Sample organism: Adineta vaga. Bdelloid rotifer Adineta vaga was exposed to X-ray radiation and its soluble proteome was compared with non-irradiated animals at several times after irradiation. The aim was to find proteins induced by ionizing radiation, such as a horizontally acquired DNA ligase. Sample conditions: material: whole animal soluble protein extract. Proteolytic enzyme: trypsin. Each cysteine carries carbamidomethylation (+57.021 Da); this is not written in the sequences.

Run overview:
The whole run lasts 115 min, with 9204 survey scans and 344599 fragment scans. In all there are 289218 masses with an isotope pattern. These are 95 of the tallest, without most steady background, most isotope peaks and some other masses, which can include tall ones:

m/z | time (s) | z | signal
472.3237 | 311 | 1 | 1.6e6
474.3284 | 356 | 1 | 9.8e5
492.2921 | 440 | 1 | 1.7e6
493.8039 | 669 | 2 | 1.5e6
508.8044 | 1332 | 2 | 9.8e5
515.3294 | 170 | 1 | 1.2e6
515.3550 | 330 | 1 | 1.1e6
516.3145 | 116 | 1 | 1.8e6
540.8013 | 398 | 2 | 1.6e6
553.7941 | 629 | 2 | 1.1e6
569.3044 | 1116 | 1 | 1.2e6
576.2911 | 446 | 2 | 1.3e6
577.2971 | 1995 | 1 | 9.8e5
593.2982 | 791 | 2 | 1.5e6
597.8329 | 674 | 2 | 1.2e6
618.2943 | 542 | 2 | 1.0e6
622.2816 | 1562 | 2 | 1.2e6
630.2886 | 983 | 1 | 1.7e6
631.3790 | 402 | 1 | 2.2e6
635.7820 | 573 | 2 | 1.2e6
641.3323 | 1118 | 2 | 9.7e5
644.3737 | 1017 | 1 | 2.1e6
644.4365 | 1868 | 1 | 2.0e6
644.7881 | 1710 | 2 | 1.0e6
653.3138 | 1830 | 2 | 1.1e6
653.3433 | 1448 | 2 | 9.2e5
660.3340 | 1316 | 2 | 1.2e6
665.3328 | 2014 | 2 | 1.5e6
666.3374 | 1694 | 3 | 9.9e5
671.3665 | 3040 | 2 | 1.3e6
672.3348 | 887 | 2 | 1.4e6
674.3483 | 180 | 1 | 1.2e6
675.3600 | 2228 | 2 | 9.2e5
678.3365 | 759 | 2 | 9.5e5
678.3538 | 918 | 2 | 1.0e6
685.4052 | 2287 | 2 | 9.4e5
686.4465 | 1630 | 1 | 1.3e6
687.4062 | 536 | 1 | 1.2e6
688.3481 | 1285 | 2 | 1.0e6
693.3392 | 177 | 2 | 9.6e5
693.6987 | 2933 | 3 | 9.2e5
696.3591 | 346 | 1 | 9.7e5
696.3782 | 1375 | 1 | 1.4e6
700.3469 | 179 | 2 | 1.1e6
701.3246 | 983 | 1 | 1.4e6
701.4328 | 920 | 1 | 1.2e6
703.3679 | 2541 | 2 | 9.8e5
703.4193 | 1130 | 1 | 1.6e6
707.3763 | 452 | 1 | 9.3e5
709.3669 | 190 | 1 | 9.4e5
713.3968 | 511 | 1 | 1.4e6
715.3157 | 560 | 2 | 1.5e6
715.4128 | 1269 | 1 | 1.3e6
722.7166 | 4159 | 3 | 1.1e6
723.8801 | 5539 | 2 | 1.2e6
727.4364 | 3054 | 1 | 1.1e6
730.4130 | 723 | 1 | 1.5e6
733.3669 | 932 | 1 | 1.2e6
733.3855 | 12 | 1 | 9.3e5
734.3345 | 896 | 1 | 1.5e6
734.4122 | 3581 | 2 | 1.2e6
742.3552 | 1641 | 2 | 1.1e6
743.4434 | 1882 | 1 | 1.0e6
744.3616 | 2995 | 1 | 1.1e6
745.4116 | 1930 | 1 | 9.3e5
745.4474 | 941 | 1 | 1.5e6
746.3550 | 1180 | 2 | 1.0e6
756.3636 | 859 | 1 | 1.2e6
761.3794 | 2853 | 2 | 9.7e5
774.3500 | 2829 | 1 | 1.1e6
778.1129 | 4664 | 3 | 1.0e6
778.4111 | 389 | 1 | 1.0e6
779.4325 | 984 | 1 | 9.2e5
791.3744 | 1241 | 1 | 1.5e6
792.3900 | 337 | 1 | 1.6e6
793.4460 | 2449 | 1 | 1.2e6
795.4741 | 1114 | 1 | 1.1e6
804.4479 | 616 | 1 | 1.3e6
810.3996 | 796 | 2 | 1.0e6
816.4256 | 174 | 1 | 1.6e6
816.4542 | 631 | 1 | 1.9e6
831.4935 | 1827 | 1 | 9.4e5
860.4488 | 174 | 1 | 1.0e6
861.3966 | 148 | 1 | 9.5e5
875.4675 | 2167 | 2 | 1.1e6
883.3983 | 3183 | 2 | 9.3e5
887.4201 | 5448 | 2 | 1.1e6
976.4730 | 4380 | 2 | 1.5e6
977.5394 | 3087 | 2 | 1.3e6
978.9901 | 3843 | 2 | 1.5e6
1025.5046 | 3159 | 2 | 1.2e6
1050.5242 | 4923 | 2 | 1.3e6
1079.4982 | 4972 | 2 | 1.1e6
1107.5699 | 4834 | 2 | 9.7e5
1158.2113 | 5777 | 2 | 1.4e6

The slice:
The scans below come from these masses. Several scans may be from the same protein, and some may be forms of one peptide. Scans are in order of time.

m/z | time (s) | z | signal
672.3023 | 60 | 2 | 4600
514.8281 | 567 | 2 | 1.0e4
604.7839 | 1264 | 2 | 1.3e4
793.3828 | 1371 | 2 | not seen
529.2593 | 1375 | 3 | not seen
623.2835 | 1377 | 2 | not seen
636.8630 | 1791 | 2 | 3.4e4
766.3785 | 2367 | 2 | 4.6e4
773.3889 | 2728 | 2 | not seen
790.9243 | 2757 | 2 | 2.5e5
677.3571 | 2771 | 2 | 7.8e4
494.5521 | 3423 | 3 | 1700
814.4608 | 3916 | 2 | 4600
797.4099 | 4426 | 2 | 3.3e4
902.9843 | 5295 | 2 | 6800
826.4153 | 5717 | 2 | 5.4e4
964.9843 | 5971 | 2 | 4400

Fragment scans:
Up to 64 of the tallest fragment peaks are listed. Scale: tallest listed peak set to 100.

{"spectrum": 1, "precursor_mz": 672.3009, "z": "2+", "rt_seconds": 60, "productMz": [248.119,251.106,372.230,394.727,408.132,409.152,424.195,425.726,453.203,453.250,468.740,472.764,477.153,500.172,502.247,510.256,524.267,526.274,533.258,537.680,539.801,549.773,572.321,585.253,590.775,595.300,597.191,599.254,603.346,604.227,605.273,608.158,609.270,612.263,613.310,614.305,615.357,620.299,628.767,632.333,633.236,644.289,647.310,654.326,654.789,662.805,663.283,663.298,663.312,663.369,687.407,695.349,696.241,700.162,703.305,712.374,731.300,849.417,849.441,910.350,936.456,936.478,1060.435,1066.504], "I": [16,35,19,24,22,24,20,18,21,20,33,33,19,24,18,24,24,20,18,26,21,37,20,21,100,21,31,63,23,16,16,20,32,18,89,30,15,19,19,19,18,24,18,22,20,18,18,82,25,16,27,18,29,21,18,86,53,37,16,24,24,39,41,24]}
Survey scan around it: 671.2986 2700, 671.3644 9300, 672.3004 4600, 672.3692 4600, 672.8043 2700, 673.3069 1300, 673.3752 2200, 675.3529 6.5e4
Annotated peaks: 251.106: a2; 468.740: y8^2+; 477.153: b4-H2O; 526.274: y4; 533.258: y9^2+; 590.775: y10^2+; 595.300: y5-H2O; 599.254: b10^2+; 613.310: y5; 663.298: p-H2O^2+; 695.349: y6-NH3; 703.305: a6; 712.374: y6; 731.300: b6; 849.441: y7; 936.456: y8; 1060.435: b9
Shortlist:
1) YDESHVSNQHK (prob. 99%)
Protein: Rap-GAP domain-containing protein (EDS130_LOCUS23495, A0A814TZ83, Adineta ricciae)

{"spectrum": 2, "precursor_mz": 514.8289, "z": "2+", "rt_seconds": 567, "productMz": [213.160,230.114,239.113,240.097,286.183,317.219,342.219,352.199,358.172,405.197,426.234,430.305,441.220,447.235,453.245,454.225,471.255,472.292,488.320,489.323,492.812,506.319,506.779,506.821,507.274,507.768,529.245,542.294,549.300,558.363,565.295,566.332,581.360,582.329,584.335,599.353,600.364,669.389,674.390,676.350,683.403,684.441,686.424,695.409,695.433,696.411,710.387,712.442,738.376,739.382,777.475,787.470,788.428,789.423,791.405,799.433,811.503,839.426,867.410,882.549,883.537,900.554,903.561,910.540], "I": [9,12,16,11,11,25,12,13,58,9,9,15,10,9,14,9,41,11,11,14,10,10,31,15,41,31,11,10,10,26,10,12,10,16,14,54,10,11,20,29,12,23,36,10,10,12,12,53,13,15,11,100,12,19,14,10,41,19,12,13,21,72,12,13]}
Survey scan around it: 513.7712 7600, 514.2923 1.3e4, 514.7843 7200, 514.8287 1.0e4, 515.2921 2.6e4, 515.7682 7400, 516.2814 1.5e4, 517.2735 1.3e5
Annotated peaks: 317.219: y3; 358.172: int(TQQ); 430.305: y4; 471.255: int(LTQQ); 506.319: p-NH3^2+; 558.363: y5; 582.329: b5-NH3; 599.353: b5; 669.389: y6-NH3; 684.441: a6; 686.424: y6; 695.409: b6-NH3; 712.442: b6; 787.470: y7; 811.503: b7; 882.549: b8; 883.537: y8-NH3; 900.554: y8
Shortlist:
1) KLTQQIVAK (prob. 99%)
Protein: C2 domain-containing protein (IZO911_LOCUS33036, A0A815C4N0, Adineta steineri)

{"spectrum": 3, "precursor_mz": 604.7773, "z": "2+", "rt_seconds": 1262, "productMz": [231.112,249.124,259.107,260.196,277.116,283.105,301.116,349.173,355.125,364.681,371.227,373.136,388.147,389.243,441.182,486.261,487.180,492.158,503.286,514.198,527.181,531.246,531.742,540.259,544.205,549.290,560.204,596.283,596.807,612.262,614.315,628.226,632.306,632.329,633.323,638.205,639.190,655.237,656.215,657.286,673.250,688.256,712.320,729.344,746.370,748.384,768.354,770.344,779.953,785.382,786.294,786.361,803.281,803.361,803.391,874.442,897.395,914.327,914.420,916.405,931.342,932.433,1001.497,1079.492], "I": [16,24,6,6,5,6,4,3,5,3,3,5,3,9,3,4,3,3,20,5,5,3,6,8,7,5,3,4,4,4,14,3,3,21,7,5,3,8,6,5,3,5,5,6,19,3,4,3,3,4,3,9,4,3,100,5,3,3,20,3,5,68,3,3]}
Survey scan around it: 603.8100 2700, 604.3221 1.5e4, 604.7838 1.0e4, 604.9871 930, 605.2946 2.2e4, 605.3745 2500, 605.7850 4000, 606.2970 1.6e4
Annotated peaks: 249.124: a2; 259.107: b2-H2O; 260.196: y2; 277.116: b2; 301.116: int(ADN); 355.125: int(DQE-H2O); 364.681: y6-H2O^2+; 371.227: y3-H2O; 373.136: int(DQE); 389.243: y3; 487.180: int(NDQE); 531.246: y9-H2O^2+; 531.742: y9-NH3^2+; 540.259: y9^2+; 560.204: b5-NH3; 614.315: y5-H2O; 632.329: y5; 729.344: y6-NH3; 746.370: y6; 803.281: b7-NH3; 914.420: y8-H2O; 931.342: b8-H2O; 932.433: y8; 1079.492: y9
Shortlist:
1) EFADNDQELK (prob. 90%)
Protein: UDP-N-acetylglucosamine--peptide N-acetylglucosaminyltransferase SPINDLY (EDS130_LOCUS33140, A0A815H9E2, Adineta ricciae)

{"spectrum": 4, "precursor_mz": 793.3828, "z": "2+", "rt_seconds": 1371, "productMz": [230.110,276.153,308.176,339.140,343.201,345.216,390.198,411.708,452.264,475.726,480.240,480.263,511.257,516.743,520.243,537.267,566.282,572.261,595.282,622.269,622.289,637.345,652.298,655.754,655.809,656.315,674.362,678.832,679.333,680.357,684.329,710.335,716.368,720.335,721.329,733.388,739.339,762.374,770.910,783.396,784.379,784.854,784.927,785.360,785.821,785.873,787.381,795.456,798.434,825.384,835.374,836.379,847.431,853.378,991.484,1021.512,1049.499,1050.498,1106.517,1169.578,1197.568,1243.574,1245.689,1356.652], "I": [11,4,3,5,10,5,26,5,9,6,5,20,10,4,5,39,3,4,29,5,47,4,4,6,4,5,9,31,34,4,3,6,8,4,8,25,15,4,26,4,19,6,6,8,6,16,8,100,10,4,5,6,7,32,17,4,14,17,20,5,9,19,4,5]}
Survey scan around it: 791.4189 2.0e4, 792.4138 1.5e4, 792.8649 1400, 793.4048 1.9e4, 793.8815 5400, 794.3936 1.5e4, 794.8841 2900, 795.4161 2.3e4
Annotated peaks: 230.110: b2; 276.153: y2; 343.201: b3; 390.198: y3; 452.264: a4; 475.726: b9^2+; 480.263: b4; 516.743: b10-NH3^2+; 520.243: y4-NH3; 537.267: y4; 595.282: b5; 622.289: y11^2+; 652.298: b6; 655.809: b12^2+; 656.315: b12^2+ isotope; 678.832: y12^2+; 679.333: y12^2+ isotope; 716.368: y6-NH3; 720.335: b13^2+; 721.329: b7-H2O; 733.388: y6; 739.339: b7; 784.379: p-H2O^2+; 825.384: a8; 835.374: b8-H2O; 836.379: b8-H2O isotope; 847.431: y7; 853.378: b8; 991.484: y9; 1021.512: a10; 1049.499: b10; 1050.498: b10 isotope; 1106.517: y10; 1243.574: y11; 1356.652: y12
Shortlist:
1) TQIHDGSNPVFNEK (prob. 99%)
Protein: C2 domain-containing protein (IZO911_LOCUS33036, A0A815C4N0, Adineta steineri)

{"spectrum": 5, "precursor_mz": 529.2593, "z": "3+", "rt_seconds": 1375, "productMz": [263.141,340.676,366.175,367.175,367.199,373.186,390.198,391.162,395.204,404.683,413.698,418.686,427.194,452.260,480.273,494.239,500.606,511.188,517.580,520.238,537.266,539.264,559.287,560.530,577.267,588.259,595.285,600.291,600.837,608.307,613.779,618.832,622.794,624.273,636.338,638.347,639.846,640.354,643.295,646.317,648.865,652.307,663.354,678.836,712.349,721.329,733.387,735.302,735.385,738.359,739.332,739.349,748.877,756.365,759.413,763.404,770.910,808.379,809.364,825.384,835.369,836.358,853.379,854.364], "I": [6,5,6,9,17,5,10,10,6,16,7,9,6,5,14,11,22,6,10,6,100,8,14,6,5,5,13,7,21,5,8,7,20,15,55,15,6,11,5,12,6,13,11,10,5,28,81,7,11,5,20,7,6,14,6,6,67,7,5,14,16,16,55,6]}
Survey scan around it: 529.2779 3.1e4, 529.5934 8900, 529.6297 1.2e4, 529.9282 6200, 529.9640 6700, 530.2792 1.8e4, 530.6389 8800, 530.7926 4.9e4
Same neutral mass as scan 4, in a different charge state and at about the same time. The peaks in common include that scan's b5, b6, b7, b8, y3, y4, y6 and y12^2+.
Annotated peaks: 366.175: int(IHD); 367.199: y6^2+; 390.198: y3; 391.162: int(FNE); 418.686: b8-NH3^2+; 427.194: b8^2+; 494.239: int(QIHD); 520.238: y4-NH3; 537.266: y4; 577.267: b5-H2O; 595.285: b5; 613.779: y11-NH3^2+; 636.338: y5; 652.307: b6; 678.836: y12^2+; 721.329: b7-H2O; 733.387: y6; 739.332: b7; 825.384: a8; 835.369: b8-H2O; 836.358: b8-NH3; 853.379: b8
Shortlist:
1) TQIHDGSNPVFNEK (prob. 99%)
Protein: C2 domain-containing protein (IZO911_LOCUS33036, A0A815C4N0, Adineta steineri)

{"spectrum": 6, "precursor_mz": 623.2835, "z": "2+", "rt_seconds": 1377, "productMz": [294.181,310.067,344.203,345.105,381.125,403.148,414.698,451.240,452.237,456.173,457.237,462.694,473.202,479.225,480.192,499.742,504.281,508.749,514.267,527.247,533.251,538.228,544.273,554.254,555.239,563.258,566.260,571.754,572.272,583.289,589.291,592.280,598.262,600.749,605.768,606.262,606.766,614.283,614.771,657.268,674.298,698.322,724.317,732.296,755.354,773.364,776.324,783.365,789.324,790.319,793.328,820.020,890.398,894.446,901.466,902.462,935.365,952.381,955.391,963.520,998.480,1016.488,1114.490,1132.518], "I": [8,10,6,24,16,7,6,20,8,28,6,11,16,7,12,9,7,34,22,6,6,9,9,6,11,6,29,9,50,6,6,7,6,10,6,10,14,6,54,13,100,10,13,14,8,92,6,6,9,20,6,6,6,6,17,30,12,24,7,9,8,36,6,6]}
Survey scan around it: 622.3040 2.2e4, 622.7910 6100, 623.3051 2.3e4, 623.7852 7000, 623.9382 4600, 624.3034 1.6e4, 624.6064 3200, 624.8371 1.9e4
Annotated peaks: 294.181: y2; 345.105: b3; 381.125: int(CGY); 451.240: y7^2+; 456.173: b4-NH3; 457.237: y3; 473.202: b4; 480.192: int(VCGY); 499.742: y8-H2O^2+; 508.749: y8^2+; 514.267: y4; 544.273: a5; 554.254: b5-H2O; 555.239: b5-NH3; 566.260: y9^2+; 572.272: b5; 614.283: p-H2O^2+; 614.771: p-NH3^2+; 657.268: y5-NH3; 674.298: y5; 732.296: b6; 773.364: y6; 789.324: b7; 901.466: y7; 935.365: b8-NH3; 952.381: b8; 998.480: y8-H2O; 1016.488: y8; 1114.490: y9-NH3
Shortlist:
1) NDDKVCGYFK (prob. 99%)
Protein: Cytochrome c oxidase subunit 6B1 (EDS130_LOCUS11965, A0A814CKU6, Adineta ricciae)

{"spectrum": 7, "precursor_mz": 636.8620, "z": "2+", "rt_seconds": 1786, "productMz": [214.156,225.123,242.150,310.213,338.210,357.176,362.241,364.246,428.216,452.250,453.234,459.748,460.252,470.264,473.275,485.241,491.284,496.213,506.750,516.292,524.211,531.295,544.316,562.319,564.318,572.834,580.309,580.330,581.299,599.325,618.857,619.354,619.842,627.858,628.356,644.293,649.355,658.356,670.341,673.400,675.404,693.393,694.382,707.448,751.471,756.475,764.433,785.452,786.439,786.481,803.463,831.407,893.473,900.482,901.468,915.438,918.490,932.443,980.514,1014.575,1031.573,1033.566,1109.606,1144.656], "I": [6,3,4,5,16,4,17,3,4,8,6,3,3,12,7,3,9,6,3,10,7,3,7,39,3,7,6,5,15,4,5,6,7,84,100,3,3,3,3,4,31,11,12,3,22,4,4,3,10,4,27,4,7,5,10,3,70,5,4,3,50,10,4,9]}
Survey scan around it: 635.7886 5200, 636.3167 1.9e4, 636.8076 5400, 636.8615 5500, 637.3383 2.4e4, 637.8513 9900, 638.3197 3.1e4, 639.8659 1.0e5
Annotated peaks: 214.156: a2; 225.123: b2-NH3; 242.150: b2; 338.210: b3-NH3; 357.176: int(EQV); 362.241: y3; 428.216: int(EQVA); 459.748: y8^2+; 460.252: y8^2+ isotope; 470.264: int(IEQV); 473.275: y4-H2O; 491.284: y4; 516.292: y9^2+; 562.319: y5; 564.318: y10-NH3^2+; 572.834: y10^2+; 627.858: p-H2O^2+; 628.356: p-H2O^2+ isotope; 693.393: b6-H2O; 694.382: b6-NH3; 764.433: b7-H2O; 893.473: b8-H2O; 900.482: y8-H2O; 901.468: y8-NH3; 918.490: y8; 980.514: b9-H2O; 1031.573: y9; 1144.656: y10
Shortlist:
1) QLIEQVAESKK (prob. 99%)
Protein: BZIP domain-containing protein (IZO911_LOCUS27757, A0A814VC61, Adineta steineri)

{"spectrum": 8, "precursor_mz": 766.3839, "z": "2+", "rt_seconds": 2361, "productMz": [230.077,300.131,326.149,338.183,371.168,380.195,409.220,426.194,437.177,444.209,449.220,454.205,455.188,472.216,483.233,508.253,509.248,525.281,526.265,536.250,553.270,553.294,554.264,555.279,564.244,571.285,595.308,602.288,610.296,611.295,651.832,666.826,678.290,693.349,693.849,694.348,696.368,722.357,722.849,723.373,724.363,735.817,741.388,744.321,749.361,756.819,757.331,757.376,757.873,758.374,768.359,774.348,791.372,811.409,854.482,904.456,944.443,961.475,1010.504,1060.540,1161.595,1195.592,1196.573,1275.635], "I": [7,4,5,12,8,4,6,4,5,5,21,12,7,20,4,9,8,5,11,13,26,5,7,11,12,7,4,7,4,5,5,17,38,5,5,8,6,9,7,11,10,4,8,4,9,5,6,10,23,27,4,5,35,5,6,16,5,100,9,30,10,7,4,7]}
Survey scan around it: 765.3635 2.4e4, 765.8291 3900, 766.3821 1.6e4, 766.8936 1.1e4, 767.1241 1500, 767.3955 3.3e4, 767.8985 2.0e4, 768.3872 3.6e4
Annotated peaks: 230.077: int(ND); 300.131: int(GQN); 371.168: b4; 449.220: y4; 454.205: b5-H2O; 455.188: b5-NH3; 472.216: b5; 553.270: b6-H2O; 554.264: b6-NH3; 564.244: y5; 571.285: b6; 610.296: b7-H2O; 678.290: y6; 693.349: y13-H2O^2+; 693.849: y13-H2O^2+ isotope; 694.348: y13-H2O^2+ 2nd isotope; 722.357: y14-NH3^2+; 723.373: b8-H2O; 724.363: b8-NH3; 741.388: b8; 757.376: p-H2O^2+; 757.873: p-NH3^2+; 758.374: p-NH3^2+ isotope; 774.348: y7-NH3; 791.372: y7; 854.482: b9; 904.456: y8; 944.443: y9-NH3; 961.475: y9; 1060.540: y10; 1161.595: y11; 1275.635: y12
Shortlist:
1) AGQNTVGLLNDGMNK (prob. 99%)
Protein: Calponin-homology (CH) domain-containing protein (EDS130_LOCUS12131, A0A814CUG7, Adineta ricciae)

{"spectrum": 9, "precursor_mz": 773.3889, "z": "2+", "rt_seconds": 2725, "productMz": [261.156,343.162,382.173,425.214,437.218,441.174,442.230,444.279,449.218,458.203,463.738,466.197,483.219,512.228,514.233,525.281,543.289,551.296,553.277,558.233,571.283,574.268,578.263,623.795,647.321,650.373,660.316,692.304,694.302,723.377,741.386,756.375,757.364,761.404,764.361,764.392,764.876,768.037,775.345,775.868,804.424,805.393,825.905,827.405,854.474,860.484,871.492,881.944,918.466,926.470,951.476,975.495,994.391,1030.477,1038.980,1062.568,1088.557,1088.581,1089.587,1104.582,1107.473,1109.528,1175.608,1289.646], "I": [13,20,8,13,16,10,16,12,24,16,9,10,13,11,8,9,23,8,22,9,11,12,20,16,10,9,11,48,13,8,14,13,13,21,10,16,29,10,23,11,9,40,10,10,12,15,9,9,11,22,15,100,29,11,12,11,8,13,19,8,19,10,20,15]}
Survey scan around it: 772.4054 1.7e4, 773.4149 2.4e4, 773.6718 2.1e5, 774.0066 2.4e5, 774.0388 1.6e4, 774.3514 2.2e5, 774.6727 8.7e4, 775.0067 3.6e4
Annotated peaks: no assignments
Shortlist: not identified

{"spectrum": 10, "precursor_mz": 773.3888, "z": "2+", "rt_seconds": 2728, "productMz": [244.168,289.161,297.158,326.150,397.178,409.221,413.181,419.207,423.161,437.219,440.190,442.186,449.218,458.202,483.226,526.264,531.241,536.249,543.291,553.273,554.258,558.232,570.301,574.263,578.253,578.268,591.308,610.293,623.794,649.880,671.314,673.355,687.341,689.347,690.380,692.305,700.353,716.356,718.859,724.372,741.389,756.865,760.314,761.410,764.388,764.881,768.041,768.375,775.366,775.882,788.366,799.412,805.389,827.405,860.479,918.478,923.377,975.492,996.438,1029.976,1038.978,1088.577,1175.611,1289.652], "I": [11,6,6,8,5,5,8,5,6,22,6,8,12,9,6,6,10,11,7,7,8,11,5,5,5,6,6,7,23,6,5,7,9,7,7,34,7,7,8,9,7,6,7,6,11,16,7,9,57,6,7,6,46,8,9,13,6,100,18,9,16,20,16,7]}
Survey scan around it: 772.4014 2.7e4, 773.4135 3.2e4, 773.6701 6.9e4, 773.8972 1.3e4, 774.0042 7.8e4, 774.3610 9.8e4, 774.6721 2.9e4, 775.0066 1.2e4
Annotated peaks: no assignments
Shortlist: not identified

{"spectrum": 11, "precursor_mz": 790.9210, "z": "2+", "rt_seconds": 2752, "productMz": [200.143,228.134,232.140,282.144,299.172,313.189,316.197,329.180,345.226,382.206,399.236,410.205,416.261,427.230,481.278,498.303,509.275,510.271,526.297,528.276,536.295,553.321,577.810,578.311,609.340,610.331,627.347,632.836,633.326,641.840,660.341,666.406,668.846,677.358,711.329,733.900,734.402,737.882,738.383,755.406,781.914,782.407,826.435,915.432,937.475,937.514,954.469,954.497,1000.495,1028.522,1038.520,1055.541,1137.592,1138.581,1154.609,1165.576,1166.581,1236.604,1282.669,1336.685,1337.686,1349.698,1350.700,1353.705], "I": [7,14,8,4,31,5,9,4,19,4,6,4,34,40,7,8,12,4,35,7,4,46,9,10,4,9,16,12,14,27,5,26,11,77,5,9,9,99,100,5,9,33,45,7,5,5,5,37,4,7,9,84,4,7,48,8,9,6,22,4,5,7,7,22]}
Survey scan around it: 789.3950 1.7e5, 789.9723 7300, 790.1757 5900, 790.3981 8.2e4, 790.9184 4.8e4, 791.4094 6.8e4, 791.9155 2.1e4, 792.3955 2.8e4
Annotated peaks: 200.143: a2; 228.134: b2; 232.140: y2; 282.144: b3-NH3; 299.172: b3; 313.189: int(IAQ); 329.180: int(QVT); 345.226: y3; 399.236: y4-NH3; 410.205: b4-NH3; 416.261: y4; 427.230: b4; 498.303: a5; 509.275: b5-NH3; 526.297: b5; 528.276: y9^2+; 536.295: y5-NH3; 553.321: y5; 577.810: y10^2+; 578.311: y10^2+ isotope; 609.340: b6-H2O; 627.347: b6; 632.836: y11-H2O^2+; 633.326: y11-NH3^2+; 641.840: y11^2+; 666.406: y6; 668.846: y12-NH3^2+; 677.358: y12^2+; 733.900: y13^2+; 734.402: y13^2+ isotope; 738.383: b7-NH3; 755.406: b7; 781.914: p-H2O^2+; 782.407: p-NH3^2+; 826.435: y7; 915.432: b8; 937.475: y8-NH3; 954.497: y8; 1028.522: b9; 1038.520: y9-NH3; 1055.541: y9; 1137.592: y10-NH3; 1154.609: y10; 1165.576: b10; 1166.581: b10 isotope; 1236.604: b11; 1282.669: y11; 1336.685: y12-NH3; 1337.686: y12-NH3 isotope; 1349.698: b12; 1350.700: b12 isotope; 1353.705: y12
Shortlist:
1) NIAQVTQCIHALGR (prob. 99%)
Protein: Calponin-homology (CH) domain-containing protein (EDS130_LOCUS12131, A0A814CUG7, Adineta ricciae)

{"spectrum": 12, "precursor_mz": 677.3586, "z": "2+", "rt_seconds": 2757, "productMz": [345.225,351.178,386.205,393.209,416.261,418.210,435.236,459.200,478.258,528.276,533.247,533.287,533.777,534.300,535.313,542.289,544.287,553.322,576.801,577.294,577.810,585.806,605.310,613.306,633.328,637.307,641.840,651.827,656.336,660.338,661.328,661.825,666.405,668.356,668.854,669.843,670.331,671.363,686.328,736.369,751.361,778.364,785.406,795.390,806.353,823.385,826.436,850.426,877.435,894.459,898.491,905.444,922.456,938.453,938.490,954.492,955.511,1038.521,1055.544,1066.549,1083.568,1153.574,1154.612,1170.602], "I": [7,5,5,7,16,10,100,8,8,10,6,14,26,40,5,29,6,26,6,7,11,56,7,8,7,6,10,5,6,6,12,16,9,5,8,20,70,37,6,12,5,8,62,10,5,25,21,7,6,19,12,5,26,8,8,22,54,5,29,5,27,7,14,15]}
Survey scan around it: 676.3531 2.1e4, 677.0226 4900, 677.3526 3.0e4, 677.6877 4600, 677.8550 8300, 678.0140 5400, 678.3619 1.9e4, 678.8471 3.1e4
Against scan 11, this peptide measures about 227.12 Da lighter. Recurring here: that scan's y5, y6, y7, y8, y9, y10, y10^2+ and y11^2+. Moved by the same mass: scan 11's b7 to 528.276 (b5 here), b10 to 938.453 (b8 here).
Annotated peaks: 345.225: y3; 416.261: y4; 528.276: b5; 553.322: y5; 577.810: y10^2+; 633.328: y11-NH3^2+; 641.840: y11^2+; 666.405: y6; 668.356: p-H2O^2+; 668.854: p-H2O^2+ isotope; 826.436: y7; 938.453: b8; 954.492: y8; 1038.521: y9-NH3; 1055.544: y9; 1154.612: y10
Shortlist:
1) AQVTQCIHALGR (prob. 99%)
Protein: Calponin-homology (CH) domain-containing protein (EDS130_LOCUS12131, A0A814CUG7, Adineta ricciae)

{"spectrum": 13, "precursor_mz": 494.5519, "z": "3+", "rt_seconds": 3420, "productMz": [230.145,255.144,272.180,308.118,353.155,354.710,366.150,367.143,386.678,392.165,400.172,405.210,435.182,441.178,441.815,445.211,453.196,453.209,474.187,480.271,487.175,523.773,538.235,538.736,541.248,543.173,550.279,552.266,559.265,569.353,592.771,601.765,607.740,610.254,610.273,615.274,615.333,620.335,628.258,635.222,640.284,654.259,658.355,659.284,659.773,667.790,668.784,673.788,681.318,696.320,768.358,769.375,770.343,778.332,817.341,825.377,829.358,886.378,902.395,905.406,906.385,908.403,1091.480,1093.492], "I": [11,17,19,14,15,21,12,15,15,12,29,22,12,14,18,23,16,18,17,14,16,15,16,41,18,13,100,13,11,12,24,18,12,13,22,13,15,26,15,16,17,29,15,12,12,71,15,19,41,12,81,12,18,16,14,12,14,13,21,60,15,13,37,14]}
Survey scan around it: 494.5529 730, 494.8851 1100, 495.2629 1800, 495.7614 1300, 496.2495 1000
Annotated peaks: 255.144: y2-NH3; 366.150: int(SMF); 392.165: b6-H2O^2+; 453.209: y7^2+; 550.279: y4; 601.765: y9-NH3^2+; 610.273: y9^2+; 654.259: b10^2+; 659.284: y10-NH3^2+; 667.790: y10^2+; 681.318: y5; 768.358: y6; 905.406: y7; 1091.480: y8
Shortlist:
1) FDQWHSMFMPR (prob. 99%)
Protein: Galactose-1-phosphate uridylyltransferase (EDS130_LOCUS20136, A0A814PBG6, Adineta ricciae)

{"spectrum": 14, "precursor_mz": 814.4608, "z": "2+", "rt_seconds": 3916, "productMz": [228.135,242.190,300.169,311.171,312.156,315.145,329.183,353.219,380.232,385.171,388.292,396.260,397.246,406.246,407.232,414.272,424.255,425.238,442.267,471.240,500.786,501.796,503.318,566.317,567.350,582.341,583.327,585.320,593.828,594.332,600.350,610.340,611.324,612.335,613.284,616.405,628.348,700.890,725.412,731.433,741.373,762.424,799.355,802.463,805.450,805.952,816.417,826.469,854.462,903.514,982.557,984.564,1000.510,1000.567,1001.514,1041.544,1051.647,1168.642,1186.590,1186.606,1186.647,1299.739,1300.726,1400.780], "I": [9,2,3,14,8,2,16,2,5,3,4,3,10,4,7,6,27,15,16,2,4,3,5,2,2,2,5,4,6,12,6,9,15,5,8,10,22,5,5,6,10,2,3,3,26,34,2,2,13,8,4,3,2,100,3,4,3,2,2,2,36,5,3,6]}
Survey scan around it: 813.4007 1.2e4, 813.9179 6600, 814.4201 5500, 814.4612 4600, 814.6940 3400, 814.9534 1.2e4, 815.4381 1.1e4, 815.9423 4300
Annotated peaks: 228.135: b2; 300.169: int(IW); 311.171: b3-H2O; 312.156: b3-NH3; 329.183: b3; 385.171: int(PTAD); 388.292: y3; 414.272: a4; 424.255: b4-H2O; 425.238: b4-NH3; 442.267: b4; 500.786: y9^2+; 503.318: y4; 585.320: y10-NH3^2+; 593.828: y10^2+; 600.350: a5; 610.340: b5-H2O; 611.324: b5-NH3; 613.284: int(PTADLD); 616.405: y5; 628.348: b5; 700.890: y12^2+; 731.433: y6; 802.463: y7; 805.450: p-H2O^2+; 805.952: p-NH3^2+; 903.514: y8; 982.557: y9-H2O; 1000.567: y9; 1168.642: y10-H2O; 1186.647: y10; 1299.739: y11; 1400.780: y12
Shortlist:
1) QVTIWPTADLDKLK (prob. 75%)

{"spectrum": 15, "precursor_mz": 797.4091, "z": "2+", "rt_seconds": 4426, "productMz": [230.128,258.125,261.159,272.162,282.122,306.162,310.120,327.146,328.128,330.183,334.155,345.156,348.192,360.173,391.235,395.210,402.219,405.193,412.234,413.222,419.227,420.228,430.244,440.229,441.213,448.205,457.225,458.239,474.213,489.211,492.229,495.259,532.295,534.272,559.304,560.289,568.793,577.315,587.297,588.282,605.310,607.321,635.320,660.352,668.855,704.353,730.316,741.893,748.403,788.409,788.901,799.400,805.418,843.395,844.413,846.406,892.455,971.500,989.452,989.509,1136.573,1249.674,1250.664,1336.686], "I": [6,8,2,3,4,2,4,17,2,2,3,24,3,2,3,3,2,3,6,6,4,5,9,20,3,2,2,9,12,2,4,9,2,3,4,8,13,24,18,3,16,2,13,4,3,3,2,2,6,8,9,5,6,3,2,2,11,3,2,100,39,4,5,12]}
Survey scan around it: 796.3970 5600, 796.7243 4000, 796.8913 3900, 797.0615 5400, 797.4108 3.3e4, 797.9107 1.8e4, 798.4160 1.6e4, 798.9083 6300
Annotated peaks: 230.128: a2; 258.125: b2; 261.159: int(IF); 272.162: int(ASI); 327.146: b3-H2O; 330.183: int(SIF-H2O); 345.156: b3; 348.192: int(SIF); 402.219: y3-H2O; 419.227: int(ASIF); 420.228: y3; 430.244: a4; 440.229: b4-H2O; 458.239: b4; 489.211: int(ISQC); 495.259: y9^2+; 568.793: y10^2+; 577.315: a5; 587.297: b5-H2O; 605.310: b5; 635.320: y5; 668.855: y12^2+; 748.403: y6; 788.409: p-H2O^2+; 788.901: p-NH3^2+; 805.418: y7; 846.406: b8; 971.500: y9-H2O; 989.509: y9; 1136.573: y10; 1249.674: y11; 1336.686: y12
Shortlist:
1) WASIFP[Oxidation]AGISQCLK (prob. 40%)
Protein: Cytochrome c oxidase subunit 6B1 (EDS130_LOCUS11965, A0A814CKU6, Adineta ricciae), if the peptide is right

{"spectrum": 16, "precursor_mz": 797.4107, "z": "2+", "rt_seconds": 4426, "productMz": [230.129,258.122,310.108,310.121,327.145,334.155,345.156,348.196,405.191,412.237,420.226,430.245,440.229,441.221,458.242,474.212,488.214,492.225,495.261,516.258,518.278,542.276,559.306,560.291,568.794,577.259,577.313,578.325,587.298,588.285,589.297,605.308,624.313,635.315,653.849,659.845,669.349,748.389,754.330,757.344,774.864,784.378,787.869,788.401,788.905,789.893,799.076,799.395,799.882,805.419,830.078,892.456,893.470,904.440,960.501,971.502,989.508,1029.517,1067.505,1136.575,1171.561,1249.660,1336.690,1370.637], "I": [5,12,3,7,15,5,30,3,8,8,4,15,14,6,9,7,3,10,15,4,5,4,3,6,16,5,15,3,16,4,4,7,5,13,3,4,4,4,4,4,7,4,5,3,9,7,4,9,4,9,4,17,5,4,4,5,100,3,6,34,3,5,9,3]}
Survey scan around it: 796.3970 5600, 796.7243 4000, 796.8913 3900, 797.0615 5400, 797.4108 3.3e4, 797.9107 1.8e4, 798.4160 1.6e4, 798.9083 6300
Annotated peaks: 230.129: a2; 258.122: b2; 327.145: b3-H2O; 345.156: b3; 420.226: y3; 430.245: a4; 440.229: b4-H2O; 458.242: b4; 495.261: y9^2+; 568.794: y10^2+; 577.313: a5; 587.298: b5-H2O; 605.308: b5; 635.315: y5; 659.845: y12-H2O^2+; 748.389: y6; 788.401: p-H2O^2+; 788.905: p-NH3^2+; 805.419: y7; 971.502: y9-H2O; 989.508: y9; 1136.575: y10; 1249.660: y11; 1336.690: y12
Shortlist:
1) WASIFP[Oxidation]AGISQCLK (prob. 45%)
Protein: Cytochrome c oxidase subunit 6B1 (EDS130_LOCUS11965, A0A814CKU6, Adineta ricciae), if the peptide is right

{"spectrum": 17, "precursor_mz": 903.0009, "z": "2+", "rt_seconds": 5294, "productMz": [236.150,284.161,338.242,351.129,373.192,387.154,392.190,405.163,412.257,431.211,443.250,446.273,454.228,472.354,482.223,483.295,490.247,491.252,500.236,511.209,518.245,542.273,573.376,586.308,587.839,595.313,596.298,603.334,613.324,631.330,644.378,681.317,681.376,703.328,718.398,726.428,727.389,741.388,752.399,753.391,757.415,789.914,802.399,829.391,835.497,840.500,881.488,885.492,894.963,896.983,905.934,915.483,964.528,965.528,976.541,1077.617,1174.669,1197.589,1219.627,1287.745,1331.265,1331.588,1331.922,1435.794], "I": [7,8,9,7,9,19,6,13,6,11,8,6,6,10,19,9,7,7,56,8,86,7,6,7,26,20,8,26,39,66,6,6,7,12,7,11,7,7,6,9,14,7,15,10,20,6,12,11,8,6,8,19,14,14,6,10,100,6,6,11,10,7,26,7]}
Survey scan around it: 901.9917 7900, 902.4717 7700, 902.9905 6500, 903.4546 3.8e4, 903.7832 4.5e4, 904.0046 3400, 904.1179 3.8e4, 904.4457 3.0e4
Annotated peaks: 284.161: b3-H2O; 405.163: int(STSE); 431.211: int(TSEL); 472.354: y4; 490.247: a5; 491.252: int(IEFT); 500.236: b5-H2O; 518.245: b5; 587.839: y10^2+; 603.334: a6; 613.324: b6-H2O; 631.330: b6; 644.378: y11^2+; 703.328: int(PIEFTD); 835.497: y7; 964.528: y8; 965.528: y8 isotope; 1077.617: y9; 1174.669: y10; 1287.745: y11
Shortlist:
1) ISTSELPIEFTDVIIK (prob. 90%)
Protein: Mediator of RNA polymerase II transcription subunit 14 (XAT740_LOCUS7901, A0A813ZG33, Adineta ricciae)

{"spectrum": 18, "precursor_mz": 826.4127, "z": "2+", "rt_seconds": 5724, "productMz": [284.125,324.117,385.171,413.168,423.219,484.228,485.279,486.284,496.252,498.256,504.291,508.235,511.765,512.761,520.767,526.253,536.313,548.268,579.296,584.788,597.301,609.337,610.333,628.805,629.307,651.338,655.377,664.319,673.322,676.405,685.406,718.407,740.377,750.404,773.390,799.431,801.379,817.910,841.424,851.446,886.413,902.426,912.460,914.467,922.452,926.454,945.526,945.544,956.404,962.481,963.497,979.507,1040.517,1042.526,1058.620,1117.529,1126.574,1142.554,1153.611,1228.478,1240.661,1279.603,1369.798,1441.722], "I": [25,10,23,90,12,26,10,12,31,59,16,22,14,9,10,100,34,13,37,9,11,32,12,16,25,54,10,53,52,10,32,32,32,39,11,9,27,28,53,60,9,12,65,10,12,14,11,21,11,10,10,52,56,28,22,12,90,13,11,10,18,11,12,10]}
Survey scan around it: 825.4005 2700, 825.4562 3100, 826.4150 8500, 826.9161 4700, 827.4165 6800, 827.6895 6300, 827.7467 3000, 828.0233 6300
Annotated peaks: 284.125: b3; 385.171: a4; 413.168: b4; 423.219: y3; 498.256: a5; 508.235: b5-H2O; 526.253: b5; 536.313: y4; 651.338: y5; 673.322: b6; 750.404: y6; 773.390: a7; 801.379: b7; 817.910: p-NH3^2+; 851.446: y7; 902.426: b8; 962.481: y8-NH3; 979.507: y8; 1126.574: y9
Shortlist:
1) PDAELFQTVDLFEK (prob. 99%)
Protein: Calponin-homology (CH) domain-containing protein (EDS130_LOCUS12131, A0A814CUG7, Adineta ricciae)

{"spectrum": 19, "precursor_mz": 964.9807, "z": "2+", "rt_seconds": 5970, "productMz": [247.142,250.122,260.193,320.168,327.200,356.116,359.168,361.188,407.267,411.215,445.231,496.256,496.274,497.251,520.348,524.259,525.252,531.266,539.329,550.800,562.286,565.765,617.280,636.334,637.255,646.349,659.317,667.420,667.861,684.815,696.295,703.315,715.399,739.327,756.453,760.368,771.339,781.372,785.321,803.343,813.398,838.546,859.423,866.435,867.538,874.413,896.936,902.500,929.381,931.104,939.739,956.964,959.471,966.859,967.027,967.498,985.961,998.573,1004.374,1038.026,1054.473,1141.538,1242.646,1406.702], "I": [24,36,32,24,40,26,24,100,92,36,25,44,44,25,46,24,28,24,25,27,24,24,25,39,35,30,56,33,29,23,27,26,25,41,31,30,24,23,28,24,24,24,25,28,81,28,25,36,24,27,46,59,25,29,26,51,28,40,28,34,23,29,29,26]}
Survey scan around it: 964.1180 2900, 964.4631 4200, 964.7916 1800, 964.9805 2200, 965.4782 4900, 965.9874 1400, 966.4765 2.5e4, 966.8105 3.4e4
Annotated peaks: 247.142: b2; 260.193: y2; 361.188: b3; 407.267: y3; 496.256: a4; 520.348: y4; 524.259: b4; 667.420: y5; 785.321: b6-NH3; 867.538: y7; 998.573: y8; 1242.646: y10
Shortlist:
1) FVNYYDEMLSFIFLK (prob. 99%)
Protein: Mediator of RNA polymerase II transcription subunit 14 (XAT740_LOCUS7901, A0A813ZG33, Adineta ricciae)

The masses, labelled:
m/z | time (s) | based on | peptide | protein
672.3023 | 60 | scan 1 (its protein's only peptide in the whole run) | YDESHVSNQHK | Rap-GAP domain-containing protein (A0A814TZ83) (rests on one peptide)
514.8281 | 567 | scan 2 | KLTQQIVAK | C2 domain-containing protein (A0A815C4N0)
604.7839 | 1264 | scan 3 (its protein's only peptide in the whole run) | EFADNDQELK | UDP-N-acetylglucosamine--peptide N-acetylglucosaminyltransferase SPINDLY (A0A815H9E2) (rests on one peptide)
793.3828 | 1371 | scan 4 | TQIHDGSNPVFNEK | C2 domain-containing protein (A0A815C4N0)
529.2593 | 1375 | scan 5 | TQIHDGSNPVFNEK | C2 domain-containing protein (A0A815C4N0)
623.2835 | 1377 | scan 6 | NDDKVCGYFK | Cytochrome c oxidase subunit 6B1 (A0A814CKU6)
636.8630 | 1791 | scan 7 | QLIEQVAESKK | BZIP domain-containing protein (A0A814VC61)
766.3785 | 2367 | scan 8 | AGQNTVGLLNDGMNK | Calponin-homology (CH) domain-containing protein (A0A814CUG7)
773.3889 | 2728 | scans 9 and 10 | unknown | -
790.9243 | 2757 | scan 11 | NIAQVTQCIHALGR | Calponin-homology (CH) domain-containing protein (A0A814CUG7)
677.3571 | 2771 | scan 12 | AQVTQCIHALGR | Calponin-homology (CH) domain-containing protein (A0A814CUG7)
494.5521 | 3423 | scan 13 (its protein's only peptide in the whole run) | FDQWHSMFMPR | Galactose-1-phosphate uridylyltransferase (A0A814PBG6) (rests on one peptide)
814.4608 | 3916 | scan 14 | QVTIWPTADLDKLK (uncertain) | -
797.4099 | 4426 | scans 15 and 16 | WASIFP[Oxidation]AGISQCLK (only a guess) | Cytochrome c oxidase subunit 6B1 (A0A814CKU6), if the peptide is right
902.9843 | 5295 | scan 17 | ISTSELPIEFTDVIIK | Mediator of RNA polymerase II transcription subunit 14 (A0A813ZG33)
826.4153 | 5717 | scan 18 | PDAELFQTVDLFEK | Calponin-homology (CH) domain-containing protein (A0A814CUG7)
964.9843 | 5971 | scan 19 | FVNYYDEMLSFIFLK | Mediator of RNA polymerase II transcription subunit 14 (A0A813ZG33)

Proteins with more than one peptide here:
- Scans 2, 4 and 5: 2 peptides of C2 domain-containing protein (IZO911_LOCUS33036, A0A815C4N0, Adineta steineri). These scans cover residues 62-75 and 174-182 of its 199 residues.
- Scans 8, 11, 12 and 18: 4 peptides of Calponin-homology (CH) domain-containing protein (EDS130_LOCUS12131, A0A814CUG7, Adineta ricciae). These scans cover residues 420-433, 435-448 and 479-493 of its 508 residues.
- Scans 17 and 19: 2 peptides of Mediator of RNA polymerase II transcription subunit 14 (XAT740_LOCUS7901, A0A813ZG33, Adineta ricciae). These scans cover residues 578-593 and 1039-1053 of its 1805 residues.